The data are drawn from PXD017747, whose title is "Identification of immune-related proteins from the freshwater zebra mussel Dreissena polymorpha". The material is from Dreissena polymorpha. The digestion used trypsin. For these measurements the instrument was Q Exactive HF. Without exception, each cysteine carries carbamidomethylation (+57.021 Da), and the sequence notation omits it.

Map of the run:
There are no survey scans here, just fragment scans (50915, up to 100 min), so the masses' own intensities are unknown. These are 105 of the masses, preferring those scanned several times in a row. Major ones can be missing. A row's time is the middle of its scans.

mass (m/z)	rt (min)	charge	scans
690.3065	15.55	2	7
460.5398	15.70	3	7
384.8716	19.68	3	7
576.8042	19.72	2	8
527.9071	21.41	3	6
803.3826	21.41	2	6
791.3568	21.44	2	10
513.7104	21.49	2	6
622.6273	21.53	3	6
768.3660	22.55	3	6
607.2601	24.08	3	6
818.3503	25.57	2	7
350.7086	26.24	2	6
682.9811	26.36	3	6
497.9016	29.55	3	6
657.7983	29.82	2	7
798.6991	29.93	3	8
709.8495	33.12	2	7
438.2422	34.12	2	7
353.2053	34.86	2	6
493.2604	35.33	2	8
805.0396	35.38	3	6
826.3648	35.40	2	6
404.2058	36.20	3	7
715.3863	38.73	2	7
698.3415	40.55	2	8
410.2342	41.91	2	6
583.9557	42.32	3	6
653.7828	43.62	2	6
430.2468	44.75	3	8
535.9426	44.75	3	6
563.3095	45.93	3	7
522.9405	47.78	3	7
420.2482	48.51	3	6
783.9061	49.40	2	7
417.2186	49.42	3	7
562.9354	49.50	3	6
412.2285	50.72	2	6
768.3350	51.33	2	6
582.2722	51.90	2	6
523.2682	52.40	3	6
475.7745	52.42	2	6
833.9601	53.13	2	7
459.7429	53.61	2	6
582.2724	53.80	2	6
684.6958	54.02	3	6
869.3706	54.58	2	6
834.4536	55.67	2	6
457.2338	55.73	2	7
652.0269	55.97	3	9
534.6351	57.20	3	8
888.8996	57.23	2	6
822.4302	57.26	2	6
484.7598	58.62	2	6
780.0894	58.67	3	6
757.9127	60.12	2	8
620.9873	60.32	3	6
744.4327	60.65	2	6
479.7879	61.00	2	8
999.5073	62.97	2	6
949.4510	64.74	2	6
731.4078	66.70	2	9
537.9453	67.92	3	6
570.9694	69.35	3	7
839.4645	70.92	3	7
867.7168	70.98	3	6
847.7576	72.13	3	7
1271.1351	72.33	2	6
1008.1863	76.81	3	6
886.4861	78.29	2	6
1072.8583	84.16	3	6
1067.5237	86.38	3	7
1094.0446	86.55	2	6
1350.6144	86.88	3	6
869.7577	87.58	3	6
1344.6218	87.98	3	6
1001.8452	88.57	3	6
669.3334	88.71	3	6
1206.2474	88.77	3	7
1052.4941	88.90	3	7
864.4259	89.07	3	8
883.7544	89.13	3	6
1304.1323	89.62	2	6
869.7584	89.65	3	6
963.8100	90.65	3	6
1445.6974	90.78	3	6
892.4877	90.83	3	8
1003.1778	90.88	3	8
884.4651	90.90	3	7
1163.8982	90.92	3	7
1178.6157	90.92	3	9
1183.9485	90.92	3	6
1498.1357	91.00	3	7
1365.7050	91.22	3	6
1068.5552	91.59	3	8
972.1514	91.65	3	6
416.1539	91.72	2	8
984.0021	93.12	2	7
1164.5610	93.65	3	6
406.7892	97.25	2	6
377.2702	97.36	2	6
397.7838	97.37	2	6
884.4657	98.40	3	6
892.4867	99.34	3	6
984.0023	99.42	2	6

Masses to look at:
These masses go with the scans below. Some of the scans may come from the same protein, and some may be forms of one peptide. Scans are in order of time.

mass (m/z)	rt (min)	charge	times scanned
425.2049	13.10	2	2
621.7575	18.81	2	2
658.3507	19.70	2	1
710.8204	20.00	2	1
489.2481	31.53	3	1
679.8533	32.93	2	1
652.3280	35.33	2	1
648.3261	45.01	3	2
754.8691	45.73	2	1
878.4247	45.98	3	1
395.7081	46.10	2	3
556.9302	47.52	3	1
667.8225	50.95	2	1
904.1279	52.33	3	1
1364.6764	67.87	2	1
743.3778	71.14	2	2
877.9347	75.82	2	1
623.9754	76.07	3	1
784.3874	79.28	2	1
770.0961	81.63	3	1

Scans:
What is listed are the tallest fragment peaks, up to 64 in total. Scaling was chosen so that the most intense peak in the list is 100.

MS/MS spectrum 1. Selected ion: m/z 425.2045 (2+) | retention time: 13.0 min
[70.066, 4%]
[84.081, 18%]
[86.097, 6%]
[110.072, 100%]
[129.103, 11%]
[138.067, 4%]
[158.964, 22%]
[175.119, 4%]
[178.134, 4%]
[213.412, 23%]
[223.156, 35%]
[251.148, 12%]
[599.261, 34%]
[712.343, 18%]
Fragment matches:
599.261 → y5
712.343 → y6 +L
251.148 → b2 +HL
223.156 → a2
70.066 → imm. P
86.097 → imm. L/I
110.072 → imm. H
Peptide: HLPVSHC [0.45]

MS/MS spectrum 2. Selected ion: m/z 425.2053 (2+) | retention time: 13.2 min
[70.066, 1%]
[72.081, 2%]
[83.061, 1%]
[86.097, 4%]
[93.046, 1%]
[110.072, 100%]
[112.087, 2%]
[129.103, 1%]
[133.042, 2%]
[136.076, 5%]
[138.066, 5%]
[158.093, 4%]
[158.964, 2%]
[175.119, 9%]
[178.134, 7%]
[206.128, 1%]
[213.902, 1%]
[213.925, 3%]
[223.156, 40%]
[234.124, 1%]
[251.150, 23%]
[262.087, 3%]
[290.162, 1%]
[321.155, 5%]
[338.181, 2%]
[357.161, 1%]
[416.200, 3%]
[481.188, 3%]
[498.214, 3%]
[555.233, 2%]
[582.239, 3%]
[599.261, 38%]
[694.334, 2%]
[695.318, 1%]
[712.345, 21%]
Fragment matches: none
Peptide: none found

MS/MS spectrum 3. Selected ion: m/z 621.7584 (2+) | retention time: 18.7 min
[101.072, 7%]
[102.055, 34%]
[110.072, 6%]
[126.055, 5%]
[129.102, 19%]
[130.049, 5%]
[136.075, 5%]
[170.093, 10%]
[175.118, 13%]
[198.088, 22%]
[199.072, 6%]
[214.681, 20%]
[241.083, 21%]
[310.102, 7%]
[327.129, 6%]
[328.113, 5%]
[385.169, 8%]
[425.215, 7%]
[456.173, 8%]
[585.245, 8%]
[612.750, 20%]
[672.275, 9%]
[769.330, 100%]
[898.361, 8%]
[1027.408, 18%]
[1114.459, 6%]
Fragment matches:
175.118 → y1 +R
425.215 → y3 +YS
585.245 → y4 +C
672.275 → y5 +S
769.330 → y6 +P
385.169 → y6^2+
898.361 → y7 +E
1027.408 → y8 +E
1114.459 → y9 +S
198.088 → b2-H2O
199.072 → b2-NH3
327.129 → b3-H2O
328.113 → b3-NH3
456.173 → b4-H2O
101.072 → a1
612.750 → precursor-H2O^2+
102.055 → imm. E
136.075 → imm. Y
Peptide: QSEEPSCYSR [0.99]

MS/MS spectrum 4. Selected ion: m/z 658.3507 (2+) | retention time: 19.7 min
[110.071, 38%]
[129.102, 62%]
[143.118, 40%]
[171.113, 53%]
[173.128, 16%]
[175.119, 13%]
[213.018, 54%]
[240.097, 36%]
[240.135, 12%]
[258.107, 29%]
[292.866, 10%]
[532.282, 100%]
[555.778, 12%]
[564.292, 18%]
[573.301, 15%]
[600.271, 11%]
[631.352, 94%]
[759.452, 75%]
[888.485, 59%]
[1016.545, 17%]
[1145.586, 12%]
Fragment matches:
175.119 → y1 +R
532.282 → y5
631.352 → y6 +V
759.452 → y7 +K
888.485 → y8 +E
1016.545 → y9 +Q
1145.586 → y10 +E
573.301 → y10^2+
171.113 → b2 +GL
564.292 → y10-H2O^2+
143.118 → a2
240.097 → EQ-H2O internal
258.107 → EQ internal
Peptide: GLEQEKVAAQSR [0.99]

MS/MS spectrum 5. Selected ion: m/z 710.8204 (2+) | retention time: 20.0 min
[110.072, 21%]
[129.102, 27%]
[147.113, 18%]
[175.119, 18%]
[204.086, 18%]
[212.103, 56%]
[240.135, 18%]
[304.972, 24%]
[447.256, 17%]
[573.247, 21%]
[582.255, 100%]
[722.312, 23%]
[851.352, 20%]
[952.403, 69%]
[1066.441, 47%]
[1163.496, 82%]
Fragment matches:
147.113 → y1 +K
447.256 → y4 +QAT
722.312 → y6 +CD
851.352 → y7 +E
952.403 → y8 +T
1066.441 → y9 +N
1163.496 → y10 +P
582.255 → y10^2+
129.102 → y1-H2O
573.247 → y10-H2O^2+
240.135 → b3-H2O
212.103 → PN internal
Peptide: GTVPNTECDQATK [0.99]

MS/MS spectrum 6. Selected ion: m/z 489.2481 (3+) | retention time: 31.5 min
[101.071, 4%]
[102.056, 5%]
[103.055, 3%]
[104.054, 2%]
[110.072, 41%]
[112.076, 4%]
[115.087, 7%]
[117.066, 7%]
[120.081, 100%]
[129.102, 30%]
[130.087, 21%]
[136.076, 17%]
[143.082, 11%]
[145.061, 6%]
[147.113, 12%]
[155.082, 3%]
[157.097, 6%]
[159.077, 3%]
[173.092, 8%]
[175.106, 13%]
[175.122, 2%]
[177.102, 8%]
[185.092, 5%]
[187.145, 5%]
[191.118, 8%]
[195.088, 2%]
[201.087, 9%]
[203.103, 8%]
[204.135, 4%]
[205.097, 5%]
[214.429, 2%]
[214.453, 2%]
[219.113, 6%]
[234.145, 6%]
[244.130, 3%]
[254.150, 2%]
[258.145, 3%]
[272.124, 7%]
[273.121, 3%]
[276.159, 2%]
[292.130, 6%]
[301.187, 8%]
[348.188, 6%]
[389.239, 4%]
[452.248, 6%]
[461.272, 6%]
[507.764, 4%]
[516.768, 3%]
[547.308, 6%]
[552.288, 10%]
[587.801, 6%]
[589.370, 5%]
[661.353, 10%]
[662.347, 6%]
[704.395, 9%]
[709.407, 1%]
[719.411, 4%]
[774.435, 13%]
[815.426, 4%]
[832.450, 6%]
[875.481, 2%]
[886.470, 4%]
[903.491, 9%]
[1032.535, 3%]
Fragment matches:
147.113 → y1 +K
234.145 → y2 +S
348.188 → y3 +N
461.272 → y4 +I
589.370 → y5 +K
704.395 → y6 +D
832.450 → y7 +Q
903.491 → y8 +A
452.248 → y8^2+
1032.535 → y9 +E
516.768 → y9^2+
552.288 → y10^2+ +A
587.801 → y11^2+ +A
145.061 → b2 +SG
292.130 → b3 +F
129.102 → y1-H2O
130.087 → y1-NH3
815.426 → y7-NH3
886.470 → y8-NH3
507.764 → y9-H2O^2+
117.066 → a2
115.087 → AA-CO internal
143.082 → AA internal
173.092 → AE-CO internal
177.102 → GF-CO internal
191.118 → FA-CO internal
201.087 → AE internal
205.097 → GF internal
219.113 → FA internal
244.130 → DK internal
272.124 → AAE internal
101.071 → imm. Q
102.056 → imm. E
120.081 → imm. F
Peptide: SGFAAEAQDKINSK [0.99]

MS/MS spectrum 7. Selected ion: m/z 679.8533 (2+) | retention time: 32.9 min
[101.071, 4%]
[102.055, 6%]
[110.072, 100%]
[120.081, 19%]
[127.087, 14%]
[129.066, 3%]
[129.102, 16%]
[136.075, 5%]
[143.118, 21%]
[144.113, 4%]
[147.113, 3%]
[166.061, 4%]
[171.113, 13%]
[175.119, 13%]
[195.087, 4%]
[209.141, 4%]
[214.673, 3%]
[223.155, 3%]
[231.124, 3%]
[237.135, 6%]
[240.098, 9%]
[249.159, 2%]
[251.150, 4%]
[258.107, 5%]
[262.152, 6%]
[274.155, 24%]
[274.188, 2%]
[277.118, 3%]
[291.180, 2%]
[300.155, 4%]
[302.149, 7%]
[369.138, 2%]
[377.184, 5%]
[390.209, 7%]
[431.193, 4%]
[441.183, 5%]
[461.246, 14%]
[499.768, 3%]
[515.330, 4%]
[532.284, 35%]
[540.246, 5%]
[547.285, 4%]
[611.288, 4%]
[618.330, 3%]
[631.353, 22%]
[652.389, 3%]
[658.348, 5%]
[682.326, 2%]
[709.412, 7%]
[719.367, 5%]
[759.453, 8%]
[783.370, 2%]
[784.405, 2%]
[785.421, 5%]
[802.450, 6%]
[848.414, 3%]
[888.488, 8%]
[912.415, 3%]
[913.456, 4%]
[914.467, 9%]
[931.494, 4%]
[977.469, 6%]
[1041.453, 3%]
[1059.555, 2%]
Against scan 4, the neutral mass is about 43.01 Da heavier. Recurring here: that scan's b2, y1, y5 and y6. Moved by the same mass: that scan's y7 to 802.450, y8 to 931.494, y9 to 1059.555.
Fragment matches:
175.119 → y1 +R
262.152 → y2 +S
390.209 → y3 +Q
461.246 → y4 +A
532.284 → y5 +A
631.353 → y6 +V
802.450 → y7 +K[Carbamyl]
931.494 → y8 +E
1059.555 → y9 +Q
171.113 → b2 +GL
300.155 → b3 +E
785.421 → y7-NH3
914.467 → y8-NH3
143.118 → a2
101.071 → imm. Q
102.055 → imm. E
Peptide: GLEQEK[Carbamyl]VAAQSR [0.90]

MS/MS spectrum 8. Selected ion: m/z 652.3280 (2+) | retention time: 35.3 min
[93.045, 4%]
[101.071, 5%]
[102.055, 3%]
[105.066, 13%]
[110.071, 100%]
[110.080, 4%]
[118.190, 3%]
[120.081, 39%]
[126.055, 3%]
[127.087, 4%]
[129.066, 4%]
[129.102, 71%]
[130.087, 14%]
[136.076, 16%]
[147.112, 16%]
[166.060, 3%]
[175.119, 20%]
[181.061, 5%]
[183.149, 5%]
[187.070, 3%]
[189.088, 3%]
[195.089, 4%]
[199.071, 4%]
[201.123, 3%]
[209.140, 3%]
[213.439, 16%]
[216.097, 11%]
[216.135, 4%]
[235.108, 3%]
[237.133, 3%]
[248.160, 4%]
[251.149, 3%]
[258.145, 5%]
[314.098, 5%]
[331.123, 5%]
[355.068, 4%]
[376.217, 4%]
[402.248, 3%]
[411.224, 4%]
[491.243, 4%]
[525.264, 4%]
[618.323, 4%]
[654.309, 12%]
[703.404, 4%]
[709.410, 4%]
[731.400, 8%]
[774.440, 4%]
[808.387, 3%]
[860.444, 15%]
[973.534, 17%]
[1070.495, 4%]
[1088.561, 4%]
Fragment matches:
147.112 → y1 +K
376.217 → y4 +GTA
491.243 → y5 +D
703.404 → y7 +LV
774.440 → y8 +A
973.534 → y10 +AQ
1088.561 → y11 +D
216.097 → b2 +SQ
331.123 → b3 +D
129.102 → y1-H2O
130.087 → y1-NH3
201.123 → y2-NH3
199.071 → b2-NH3
314.098 → b3-NH3
101.071 → imm. Q
Peptide: SQDAQALVDGTAK [0.95]

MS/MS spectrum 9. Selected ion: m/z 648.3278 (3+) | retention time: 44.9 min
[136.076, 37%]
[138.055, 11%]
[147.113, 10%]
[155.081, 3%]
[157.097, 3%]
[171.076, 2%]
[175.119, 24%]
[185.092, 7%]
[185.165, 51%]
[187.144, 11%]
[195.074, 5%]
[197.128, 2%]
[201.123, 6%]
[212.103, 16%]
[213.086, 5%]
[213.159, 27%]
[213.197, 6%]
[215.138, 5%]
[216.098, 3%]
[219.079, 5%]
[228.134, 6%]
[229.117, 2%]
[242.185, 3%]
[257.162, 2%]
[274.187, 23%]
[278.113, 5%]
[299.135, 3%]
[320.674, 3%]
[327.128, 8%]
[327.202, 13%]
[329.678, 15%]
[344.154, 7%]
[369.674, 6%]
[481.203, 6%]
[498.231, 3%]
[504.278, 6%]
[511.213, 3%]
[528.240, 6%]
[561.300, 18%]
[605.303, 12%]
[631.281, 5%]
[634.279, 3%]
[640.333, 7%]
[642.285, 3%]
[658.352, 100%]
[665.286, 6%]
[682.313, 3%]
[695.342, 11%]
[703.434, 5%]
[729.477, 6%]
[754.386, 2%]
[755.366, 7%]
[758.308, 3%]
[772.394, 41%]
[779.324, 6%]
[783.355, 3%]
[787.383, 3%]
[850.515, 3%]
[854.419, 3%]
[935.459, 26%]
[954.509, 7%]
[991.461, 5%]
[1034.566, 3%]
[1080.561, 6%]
Fragment matches: none
Peptide: no confident match

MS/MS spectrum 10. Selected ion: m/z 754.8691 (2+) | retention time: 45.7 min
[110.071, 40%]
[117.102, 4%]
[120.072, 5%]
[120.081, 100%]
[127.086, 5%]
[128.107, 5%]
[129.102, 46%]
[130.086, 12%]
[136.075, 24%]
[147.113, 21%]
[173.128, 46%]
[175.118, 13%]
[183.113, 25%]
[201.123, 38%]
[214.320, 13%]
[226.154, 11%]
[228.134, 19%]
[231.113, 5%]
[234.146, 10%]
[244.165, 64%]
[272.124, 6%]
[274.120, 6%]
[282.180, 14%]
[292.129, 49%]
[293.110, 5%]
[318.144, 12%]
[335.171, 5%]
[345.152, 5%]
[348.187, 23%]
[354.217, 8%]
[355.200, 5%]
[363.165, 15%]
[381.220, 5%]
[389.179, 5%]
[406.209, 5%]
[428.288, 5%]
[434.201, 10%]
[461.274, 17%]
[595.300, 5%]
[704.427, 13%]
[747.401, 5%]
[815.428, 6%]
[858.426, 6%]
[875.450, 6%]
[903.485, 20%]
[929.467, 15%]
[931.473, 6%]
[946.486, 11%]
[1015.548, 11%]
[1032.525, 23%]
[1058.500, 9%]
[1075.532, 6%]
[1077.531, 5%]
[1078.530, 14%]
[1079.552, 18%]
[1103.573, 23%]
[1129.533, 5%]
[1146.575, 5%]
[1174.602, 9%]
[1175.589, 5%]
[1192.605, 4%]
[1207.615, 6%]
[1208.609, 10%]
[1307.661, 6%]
Compared with scan 6, this peptide measures about 43.00 Da heavier. Recurring here: scan 6's b3, y1, y2, y3 and y4. Moved by the same mass: scan 6's y6 to 747.401, y7 to 875.450, y8 to 946.486, y9 to 1075.532.
Fragment matches:
147.113 → y1 +K
234.146 → y2 +S
348.187 → y3 +N
461.274 → y4 +I
747.401 → y6 +DK[Carbamyl]
875.450 → y7 +Q
946.486 → y8 +A
1075.532 → y9 +E
1146.575 → y10 +A
292.129 → b3 +SGF
363.165 → b4 +A
434.201 → b5 +A
129.102 → y1-H2O
130.086 → y1-NH3
858.426 → y7-NH3
929.467 → y8-NH3
1058.500 → y9-NH3
1129.533 → y10-NH3
274.120 → b3-H2O
345.152 → b4-H2O
335.171 → a4
406.209 → a5
272.124 → AAE internal
120.081 → imm. F
Peptide: SGFAAEAQDK[Carbamyl]INSK [0.90]

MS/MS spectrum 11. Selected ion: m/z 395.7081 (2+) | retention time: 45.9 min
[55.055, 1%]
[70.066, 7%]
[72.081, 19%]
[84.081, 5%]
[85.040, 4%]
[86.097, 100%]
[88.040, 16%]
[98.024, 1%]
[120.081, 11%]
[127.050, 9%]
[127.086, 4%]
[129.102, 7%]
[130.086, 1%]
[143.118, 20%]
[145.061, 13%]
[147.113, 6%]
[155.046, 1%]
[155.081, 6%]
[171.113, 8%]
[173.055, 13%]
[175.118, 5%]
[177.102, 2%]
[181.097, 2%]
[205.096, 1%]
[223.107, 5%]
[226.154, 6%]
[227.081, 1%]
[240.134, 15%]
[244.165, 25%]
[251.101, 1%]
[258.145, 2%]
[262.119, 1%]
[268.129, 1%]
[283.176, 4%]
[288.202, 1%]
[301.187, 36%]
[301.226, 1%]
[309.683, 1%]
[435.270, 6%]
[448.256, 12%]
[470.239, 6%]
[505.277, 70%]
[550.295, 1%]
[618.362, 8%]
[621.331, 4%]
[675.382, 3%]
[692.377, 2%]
Fragment matches:
147.113 → y1 +K
244.165 → y2 +P
301.187 → y3 +G
448.256 → y4 +F
505.277 → y5 +G
618.362 → y6 +L
309.683 → y6^2+
675.382 → y7 +G
173.055 → b2 +DG
129.102 → y1-H2O
130.086 → y1-NH3
226.154 → y2-H2O
283.176 → y3-H2O
155.046 → b2-H2O
268.129 → b3-H2O
88.040 → a1
145.061 → a2
258.145 → a3
127.086 → GP-CO internal
143.118 → GL-CO internal
155.081 → GP internal
171.113 → GL internal
177.102 → GF-CO internal
205.096 → GF internal
262.119 → GFG internal
70.066 → imm. P
84.081 → imm. K-NH3
86.097 → imm. L/I
120.081 → imm. F
Peptide: DGLGFGPK [0.99]

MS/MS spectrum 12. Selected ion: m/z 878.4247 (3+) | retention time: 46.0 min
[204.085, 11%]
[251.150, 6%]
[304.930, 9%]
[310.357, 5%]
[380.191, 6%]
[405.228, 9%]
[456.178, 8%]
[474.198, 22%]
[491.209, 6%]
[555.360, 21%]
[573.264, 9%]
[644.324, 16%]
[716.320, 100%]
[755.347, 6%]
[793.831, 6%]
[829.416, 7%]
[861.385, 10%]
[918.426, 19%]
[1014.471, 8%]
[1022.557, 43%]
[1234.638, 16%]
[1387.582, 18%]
Fragment matches:
491.209 → y4
716.320 → y6 +PQ
555.360 → b5
1022.557 → b10
1234.638 → b12 +PD
Peptide: VSVIRPGPTDPDGPCANAIPQDDNK [0.90]

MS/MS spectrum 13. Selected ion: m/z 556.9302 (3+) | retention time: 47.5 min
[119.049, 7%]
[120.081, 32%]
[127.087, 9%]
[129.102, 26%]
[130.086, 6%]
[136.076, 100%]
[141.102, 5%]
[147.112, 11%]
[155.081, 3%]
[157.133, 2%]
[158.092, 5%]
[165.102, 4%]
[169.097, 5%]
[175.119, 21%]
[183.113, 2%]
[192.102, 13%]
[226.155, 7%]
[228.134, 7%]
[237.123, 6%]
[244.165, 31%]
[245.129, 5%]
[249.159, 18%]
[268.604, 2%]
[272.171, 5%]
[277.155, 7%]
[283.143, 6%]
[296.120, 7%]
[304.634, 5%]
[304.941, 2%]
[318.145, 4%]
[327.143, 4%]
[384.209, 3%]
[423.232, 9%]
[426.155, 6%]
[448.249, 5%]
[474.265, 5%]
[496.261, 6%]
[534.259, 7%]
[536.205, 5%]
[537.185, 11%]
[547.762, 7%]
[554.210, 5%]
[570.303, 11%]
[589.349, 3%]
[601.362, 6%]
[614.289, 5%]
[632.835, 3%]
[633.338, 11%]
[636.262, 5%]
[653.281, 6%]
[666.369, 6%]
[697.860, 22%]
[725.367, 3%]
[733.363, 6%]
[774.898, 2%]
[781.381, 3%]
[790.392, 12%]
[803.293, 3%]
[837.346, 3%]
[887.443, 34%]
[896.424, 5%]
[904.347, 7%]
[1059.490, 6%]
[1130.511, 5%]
Fragment matches:
175.119 → y1 +R
423.232 → y3 +FT
570.303 → y4 +F
733.363 → y5 +Y
790.392 → y6 +G
887.443 → y7 +P
426.155 → b3 +QCH
554.210 → b4 +Q
653.281 → b5 +V
327.143 → b5^2+
158.092 → y1-NH3
536.205 → b4-H2O
537.185 → b4-NH3
268.604 → b4-H2O^2+
636.262 → b5-NH3
318.145 → b5-H2O^2+
127.087 → PG-CO internal
155.081 → PG internal
228.134 → QV internal
120.081 → imm. F
136.076 → imm. Y
Peptide: QCHQVQPGYFFTR picked at isotope +1 [0.99]

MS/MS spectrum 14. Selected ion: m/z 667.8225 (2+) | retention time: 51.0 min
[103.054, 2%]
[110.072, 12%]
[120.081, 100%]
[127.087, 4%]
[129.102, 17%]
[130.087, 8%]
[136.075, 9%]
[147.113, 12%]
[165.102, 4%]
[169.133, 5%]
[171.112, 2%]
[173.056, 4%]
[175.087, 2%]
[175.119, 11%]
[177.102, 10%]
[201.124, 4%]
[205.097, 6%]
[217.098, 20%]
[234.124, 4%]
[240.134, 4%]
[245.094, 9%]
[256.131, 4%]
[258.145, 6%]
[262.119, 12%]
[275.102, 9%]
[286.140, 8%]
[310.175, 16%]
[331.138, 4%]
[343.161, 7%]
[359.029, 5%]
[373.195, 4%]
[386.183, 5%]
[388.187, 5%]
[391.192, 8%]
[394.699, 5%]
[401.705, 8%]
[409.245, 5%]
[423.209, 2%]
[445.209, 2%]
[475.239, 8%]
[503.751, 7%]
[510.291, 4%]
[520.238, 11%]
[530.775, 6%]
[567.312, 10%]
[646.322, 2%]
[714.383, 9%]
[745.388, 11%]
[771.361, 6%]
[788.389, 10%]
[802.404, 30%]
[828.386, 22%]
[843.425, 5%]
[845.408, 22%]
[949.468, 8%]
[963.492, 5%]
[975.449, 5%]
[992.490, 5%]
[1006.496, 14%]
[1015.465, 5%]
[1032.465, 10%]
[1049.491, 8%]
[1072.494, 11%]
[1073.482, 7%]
Relative to scan 11, the neutral mass is about 544.23 Da heavier. Shared peaks include scan 11's b2. Shifted by that mass: that scan's y2 to 788.389 (y6 here), y3 to 845.408 (y7 here), y4 to 992.490 (y8 here), y5 to 1049.491 (y9 here).
Fragment matches:
175.119 → y1 +R
391.192 → y3 +SE
520.238 → y4 +E
788.389 → y6 +PK[Carbamyl]
394.699 → y6^2+
845.408 → y7 +G
423.209 → y7^2+
992.490 → y8 +F
1049.491 → y9 +G
173.056 → b2 +DG
286.140 → b3 +L
343.161 → b4 +G
771.361 → y6-NH3
386.183 → y6-NH3^2+
828.386 → y7-NH3
975.449 → y8-NH3
1032.465 → y9-NH3
258.145 → a3
171.112 → GL internal
177.102 → GF-CO internal
205.097 → GF internal
262.119 → GFG internal
120.081 → imm. F
Peptide: DGLGFGPK[Carbamyl]ESER [0.85]

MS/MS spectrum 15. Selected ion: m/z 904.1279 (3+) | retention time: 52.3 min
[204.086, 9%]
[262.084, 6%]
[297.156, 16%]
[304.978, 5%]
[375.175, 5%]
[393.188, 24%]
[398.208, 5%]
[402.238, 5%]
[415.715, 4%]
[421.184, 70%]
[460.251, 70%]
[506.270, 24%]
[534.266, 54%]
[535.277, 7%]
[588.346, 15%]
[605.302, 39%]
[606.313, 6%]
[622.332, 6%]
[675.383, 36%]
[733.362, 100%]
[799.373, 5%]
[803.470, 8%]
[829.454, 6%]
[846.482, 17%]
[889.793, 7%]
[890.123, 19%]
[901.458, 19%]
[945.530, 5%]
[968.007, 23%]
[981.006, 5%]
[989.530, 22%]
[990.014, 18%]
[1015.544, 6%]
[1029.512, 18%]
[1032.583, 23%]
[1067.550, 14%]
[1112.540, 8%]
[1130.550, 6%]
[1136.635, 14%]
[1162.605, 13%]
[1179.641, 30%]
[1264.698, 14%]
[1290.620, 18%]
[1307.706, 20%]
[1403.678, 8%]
Fragment matches: none
Peptide: unidentified

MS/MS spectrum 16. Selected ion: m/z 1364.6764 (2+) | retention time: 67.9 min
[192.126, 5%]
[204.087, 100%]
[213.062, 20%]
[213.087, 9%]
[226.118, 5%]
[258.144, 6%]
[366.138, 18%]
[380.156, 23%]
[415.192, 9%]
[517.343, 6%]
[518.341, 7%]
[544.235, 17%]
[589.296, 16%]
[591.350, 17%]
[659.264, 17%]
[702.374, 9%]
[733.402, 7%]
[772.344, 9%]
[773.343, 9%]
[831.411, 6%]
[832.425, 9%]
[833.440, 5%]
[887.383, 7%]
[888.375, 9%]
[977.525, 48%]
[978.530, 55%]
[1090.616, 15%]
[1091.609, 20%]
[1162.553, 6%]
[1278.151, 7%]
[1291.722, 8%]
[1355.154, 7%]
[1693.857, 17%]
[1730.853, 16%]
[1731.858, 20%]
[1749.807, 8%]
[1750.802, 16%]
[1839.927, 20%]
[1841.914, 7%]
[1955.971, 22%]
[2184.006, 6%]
Fragment matches: none
Peptide: unidentified
A peptide near this m/z would explain some peaks: GDNKEDIDFSAQDTVLPFSEKLEK, 2+, precursor 1363.17. Ions: b4 415.192, b5 544.235, b6 659.264, b7 772.344, y8 977.525, y9 1090.616

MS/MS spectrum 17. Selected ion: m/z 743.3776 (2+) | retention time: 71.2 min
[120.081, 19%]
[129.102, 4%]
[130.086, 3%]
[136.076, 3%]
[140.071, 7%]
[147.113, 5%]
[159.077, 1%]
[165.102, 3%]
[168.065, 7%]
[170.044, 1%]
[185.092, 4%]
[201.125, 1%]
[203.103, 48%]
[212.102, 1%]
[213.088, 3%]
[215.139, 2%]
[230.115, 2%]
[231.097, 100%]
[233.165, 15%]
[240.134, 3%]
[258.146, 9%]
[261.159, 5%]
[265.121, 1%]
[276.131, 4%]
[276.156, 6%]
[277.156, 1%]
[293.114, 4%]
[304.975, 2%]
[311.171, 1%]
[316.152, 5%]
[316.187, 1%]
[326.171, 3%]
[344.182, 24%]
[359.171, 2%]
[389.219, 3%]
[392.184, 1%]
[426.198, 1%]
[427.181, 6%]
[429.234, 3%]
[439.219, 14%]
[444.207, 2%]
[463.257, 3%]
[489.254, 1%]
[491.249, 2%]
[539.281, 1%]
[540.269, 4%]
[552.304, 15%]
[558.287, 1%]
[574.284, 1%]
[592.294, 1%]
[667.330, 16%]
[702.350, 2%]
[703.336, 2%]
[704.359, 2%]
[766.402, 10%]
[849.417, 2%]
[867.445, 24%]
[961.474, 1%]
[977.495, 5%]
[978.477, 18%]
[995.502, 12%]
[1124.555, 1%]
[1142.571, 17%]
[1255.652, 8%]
Fragment matches:
147.113 → y1 +K
276.156 → y2 +E
439.219 → y3 +Y
552.304 → y4 +L
667.330 → y5 +D
766.402 → y6 +V
867.445 → y7 +T
995.502 → y8 +Q
1142.571 → y9 +F
1255.652 → y10 +L
231.097 → b2 +TE
344.182 → b3 +L
491.249 → b4 +F
129.102 → y1-H2O
130.086 → y1-NH3
258.146 → y2-H2O
977.495 → y8-H2O
978.477 → y8-NH3
489.254 → y8-H2O^2+
1124.555 → y9-H2O
213.088 → b2-H2O
326.171 → b3-H2O
702.350 → b6-H2O
703.336 → b6-NH3
203.103 → a2
316.187 → a3
463.257 → a4
201.125 → TV internal
212.102 → QT-H2O internal
230.115 → QT internal
233.165 → LF-CO internal
261.159 → LF internal
265.121 → YE-CO internal
277.156 → LY internal
293.114 → YE internal
316.152 → TVD internal
389.219 → LFQ internal
392.184 → DLY internal
429.234 → TVDL internal
444.207 → QTVD internal
120.081 → imm. F
136.076 → imm. Y
Peptide: TELFQTVDLYEK [0.99]

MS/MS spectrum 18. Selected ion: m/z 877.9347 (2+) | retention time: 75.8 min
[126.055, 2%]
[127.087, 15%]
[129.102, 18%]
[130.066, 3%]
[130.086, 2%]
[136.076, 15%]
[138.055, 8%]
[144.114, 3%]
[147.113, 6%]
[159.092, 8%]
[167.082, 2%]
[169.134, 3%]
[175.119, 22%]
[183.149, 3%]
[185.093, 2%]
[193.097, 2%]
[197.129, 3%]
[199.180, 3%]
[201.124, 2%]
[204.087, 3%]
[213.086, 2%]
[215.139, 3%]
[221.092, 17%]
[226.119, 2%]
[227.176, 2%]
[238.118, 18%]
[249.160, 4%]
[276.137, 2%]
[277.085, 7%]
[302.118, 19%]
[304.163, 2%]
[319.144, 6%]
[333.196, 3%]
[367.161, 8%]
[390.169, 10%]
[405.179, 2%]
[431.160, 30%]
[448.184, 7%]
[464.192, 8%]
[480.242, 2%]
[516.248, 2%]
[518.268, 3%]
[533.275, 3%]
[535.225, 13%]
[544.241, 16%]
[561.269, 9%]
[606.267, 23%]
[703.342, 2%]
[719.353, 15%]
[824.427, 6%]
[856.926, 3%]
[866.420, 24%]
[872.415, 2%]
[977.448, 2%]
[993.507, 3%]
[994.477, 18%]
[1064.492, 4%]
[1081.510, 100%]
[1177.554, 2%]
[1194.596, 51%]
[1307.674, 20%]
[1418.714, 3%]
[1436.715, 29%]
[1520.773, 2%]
Fragment matches:
175.119 → y1 +R
304.163 → y2 +E
464.192 → y3 +C
535.225 → y4 +A
606.267 → y5 +A
719.353 → y6 +L
866.420 → y7 +F
994.477 → y8 +Q
1081.510 → y9 +S
1194.596 → y10 +I
1307.674 → y11 +L
1436.715 → y12 +E
319.144 → b2 +K[Carbamyl]M[Oxidation]
448.184 → b3 +E
561.269 → b4 +L
977.448 → y8-NH3
1064.492 → y9-NH3
1177.554 → y10-NH3
1418.714 → y12-H2O
302.118 → b2-NH3
431.160 → b3-NH3
544.241 → b4-NH3
872.415 → b7-NH3
144.114 → a1
533.275 → a4
199.180 → LI-CO internal
201.124 → IS internal
227.176 → LI internal
277.085 → M[Oxidation]E internal
390.169 → M[Oxidation]EL internal
Peptide: K[Carbamyl]M[Oxidation]ELISQFLAACER [0.85]

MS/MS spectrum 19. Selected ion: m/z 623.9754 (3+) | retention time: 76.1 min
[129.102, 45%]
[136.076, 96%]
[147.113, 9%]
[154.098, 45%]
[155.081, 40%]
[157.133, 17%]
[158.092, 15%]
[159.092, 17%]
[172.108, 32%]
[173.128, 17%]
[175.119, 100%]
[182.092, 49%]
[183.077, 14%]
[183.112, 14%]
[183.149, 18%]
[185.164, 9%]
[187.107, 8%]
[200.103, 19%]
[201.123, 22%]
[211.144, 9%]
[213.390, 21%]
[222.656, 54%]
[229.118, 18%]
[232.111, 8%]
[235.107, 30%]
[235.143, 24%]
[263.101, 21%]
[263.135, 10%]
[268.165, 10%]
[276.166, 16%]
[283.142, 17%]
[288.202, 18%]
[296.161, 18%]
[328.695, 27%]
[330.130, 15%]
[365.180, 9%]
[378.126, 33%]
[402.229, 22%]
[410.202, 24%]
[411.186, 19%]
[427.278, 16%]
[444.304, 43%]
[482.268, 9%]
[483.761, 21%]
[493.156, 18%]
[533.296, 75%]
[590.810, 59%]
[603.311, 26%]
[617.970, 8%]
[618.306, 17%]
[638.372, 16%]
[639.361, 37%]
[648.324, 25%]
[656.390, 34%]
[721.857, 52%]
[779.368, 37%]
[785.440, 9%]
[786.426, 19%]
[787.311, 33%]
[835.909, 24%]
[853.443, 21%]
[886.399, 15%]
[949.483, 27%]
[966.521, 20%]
Fragment matches:
175.119 → y1 +R
444.304 → y3 +LR
222.656 → y3^2+
656.390 → y5 +PD
328.695 → y5^2+
402.229 → y6^2+ +F
966.521 → y7 +Y
483.761 → y7^2+
533.296 → y8^2+ +V
590.810 → y9^2+ +D
648.324 → y10^2+ +D
721.857 → y11^2+ +F
779.368 → y12^2+ +D
835.909 → y13^2+ +L
200.103 → b2 +QA
158.092 → y1-NH3
427.278 → y3-NH3
638.372 → y5-H2O
639.361 → y5-NH3
785.440 → y6-H2O
786.426 → y6-NH3
949.483 → y7-NH3
182.092 → b2-H2O
183.077 → b2-NH3
296.161 → b3-NH3
410.202 → b4-H2O
411.186 → b4-NH3
886.399 → b8-H2O
172.108 → a2
617.970 → precursor-H2O^3+
618.306 → precursor-NH3^3+
201.123 → LD-CO internal
229.118 → LD internal
235.107 → DF-CO internal
263.101 → DF internal
330.130 → DDV internal
493.156 → DFDD internal
136.076 → imm. Y
Peptide: QALDFDDVYFPDLRR [0.99]

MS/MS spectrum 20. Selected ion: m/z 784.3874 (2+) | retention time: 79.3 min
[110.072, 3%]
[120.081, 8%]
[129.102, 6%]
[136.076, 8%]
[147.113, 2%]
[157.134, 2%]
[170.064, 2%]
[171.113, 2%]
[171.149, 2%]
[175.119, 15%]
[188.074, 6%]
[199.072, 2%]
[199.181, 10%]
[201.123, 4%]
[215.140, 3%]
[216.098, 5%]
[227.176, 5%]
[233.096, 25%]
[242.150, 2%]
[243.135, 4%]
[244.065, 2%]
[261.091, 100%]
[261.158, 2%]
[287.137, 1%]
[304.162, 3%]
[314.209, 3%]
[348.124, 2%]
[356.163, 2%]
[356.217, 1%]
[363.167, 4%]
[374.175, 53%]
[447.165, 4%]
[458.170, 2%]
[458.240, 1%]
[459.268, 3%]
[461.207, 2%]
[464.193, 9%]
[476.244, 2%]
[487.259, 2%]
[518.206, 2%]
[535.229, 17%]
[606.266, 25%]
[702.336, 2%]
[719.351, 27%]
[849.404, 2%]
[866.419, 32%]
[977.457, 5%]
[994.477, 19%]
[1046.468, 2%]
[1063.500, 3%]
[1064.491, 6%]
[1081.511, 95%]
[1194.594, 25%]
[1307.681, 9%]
Against scan 18, this peptide measures about 187.09 Da lighter. The peaks in common include scan 18's y4, y5, y6, y7, y8, y9, y10 and y11. Moved by the same mass: scan 18's b3 to 261.091 (b2 here), b4 to 374.175 (b3 here).
Fragment matches:
175.119 → y1 +R
304.162 → y2 +E
464.193 → y3 +C
535.229 → y4 +A
606.266 → y5 +A
719.351 → y6 +L
866.419 → y7 +F
994.477 → y8 +Q
1081.511 → y9 +S
1194.594 → y10 +I
1307.681 → y11 +L
261.091 → b2 +ME
374.175 → b3 +L
487.259 → b4 +I
287.137 → y2-NH3
447.165 → y3-NH3
518.206 → y4-NH3
977.457 → y8-NH3
1063.500 → y9-H2O
1064.491 → y9-NH3
356.163 → b3-H2O
233.096 → a2
199.181 → LI-CO internal
201.123 → IS internal
215.140 → EL-CO internal
216.098 → SQ internal
227.176 → LI internal
243.135 → EL internal
261.158 → FL internal
314.209 → LIS internal
356.217 → ELI internal
363.167 → SQF internal
120.081 → imm. F
Peptide: MELISQFLAACER [0.99]

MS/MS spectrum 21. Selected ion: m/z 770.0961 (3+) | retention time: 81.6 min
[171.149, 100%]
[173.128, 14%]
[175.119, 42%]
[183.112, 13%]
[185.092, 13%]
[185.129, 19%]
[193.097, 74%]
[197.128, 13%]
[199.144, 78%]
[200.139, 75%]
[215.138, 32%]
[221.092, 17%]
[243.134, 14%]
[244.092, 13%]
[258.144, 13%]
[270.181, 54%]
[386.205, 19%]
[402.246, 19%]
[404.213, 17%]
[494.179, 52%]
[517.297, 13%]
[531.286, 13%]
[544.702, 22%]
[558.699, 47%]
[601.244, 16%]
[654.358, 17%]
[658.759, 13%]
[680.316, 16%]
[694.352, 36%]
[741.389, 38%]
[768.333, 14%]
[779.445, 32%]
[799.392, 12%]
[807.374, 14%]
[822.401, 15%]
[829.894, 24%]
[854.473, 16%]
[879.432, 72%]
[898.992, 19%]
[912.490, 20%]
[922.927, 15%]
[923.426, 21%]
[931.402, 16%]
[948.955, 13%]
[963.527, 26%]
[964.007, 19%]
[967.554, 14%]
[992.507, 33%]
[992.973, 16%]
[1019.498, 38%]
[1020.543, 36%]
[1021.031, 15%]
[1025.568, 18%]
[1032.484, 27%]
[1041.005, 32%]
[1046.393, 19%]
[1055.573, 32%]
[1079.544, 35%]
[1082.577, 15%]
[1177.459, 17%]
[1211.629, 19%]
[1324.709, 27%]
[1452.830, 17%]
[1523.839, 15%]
Fragment matches: none
Peptide: no reliable match

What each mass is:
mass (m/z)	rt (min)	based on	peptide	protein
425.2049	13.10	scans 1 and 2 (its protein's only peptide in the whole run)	HLPVSHC (only a guess)	Uncharacterized protein (A0A9D4I7L2), if the peptide is right (rests on one peptide)
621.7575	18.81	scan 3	QSEEPSCYSR	C1q domain-containing protein (A0A9D4LDH3)
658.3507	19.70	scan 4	GLEQEKVAAQSR	Uncharacterized protein (A0A9D4DSG4)
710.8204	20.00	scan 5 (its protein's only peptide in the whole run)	GTVPNTECDQATK	Uncharacterized protein (A0A9D4H0P7) (rests on one peptide)
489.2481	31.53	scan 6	SGFAAEAQDKINSK	Transgelin (A0A9D4CG07)
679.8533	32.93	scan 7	GLEQEK[Carbamyl]VAAQSR	Uncharacterized protein (A0A9D4DSG4)
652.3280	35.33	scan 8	SQDAQALVDGTAK	Laminin subunit beta-1 (A0A9D4RVI1)
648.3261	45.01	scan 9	no label	-
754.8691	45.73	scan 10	SGFAAEAQDK[Carbamyl]INSK	Transgelin (A0A9D4CG07)
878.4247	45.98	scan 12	VSVIRPGPTDPDGPCANAIPQDDNK	Laminin subunit beta-1 (A0A9D4RVI1)
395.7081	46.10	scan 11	DGLGFGPK	Transgelin (A0A9D4CG07)
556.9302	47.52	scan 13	QCHQVQPGYFFTR picked at isotope +1	Laminin subunit beta-1 (A0A9D4RVI1)
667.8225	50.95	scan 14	DGLGFGPK[Carbamyl]ESER	Transgelin (A0A9D4CG07)
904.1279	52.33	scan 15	no label	-
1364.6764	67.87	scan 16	no label	-
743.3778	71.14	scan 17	TELFQTVDLYEK	Transgelin (A0A9D4CG07)
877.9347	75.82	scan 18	K[Carbamyl]M[Oxidation]ELISQFLAACER	Transgelin (A0A9D4CG07)
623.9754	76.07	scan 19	QALDFDDVYFPDLRR	VWFA domain-containing protein (A0A9D4KCK5)
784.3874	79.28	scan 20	MELISQFLAACER	Transgelin (A0A9D4CG07)
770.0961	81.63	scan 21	no label	-

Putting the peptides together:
- Scans 6, 10, 11, 14, 17, 18 and 20: 6 peptides of Transgelin (DPMN_050046, A0A9D4CG07). These scans cover residues 8-21, 88-101, 107-118 and 139-150 of its 192 residues.
- Scans 8, 12 and 13: 3 peptides of Laminin subunit beta-1 (DPMN_004230, A0A9D4RVI1). These scans cover residues 570-582, 659-683 and 1348-1360 of its 1797 residues.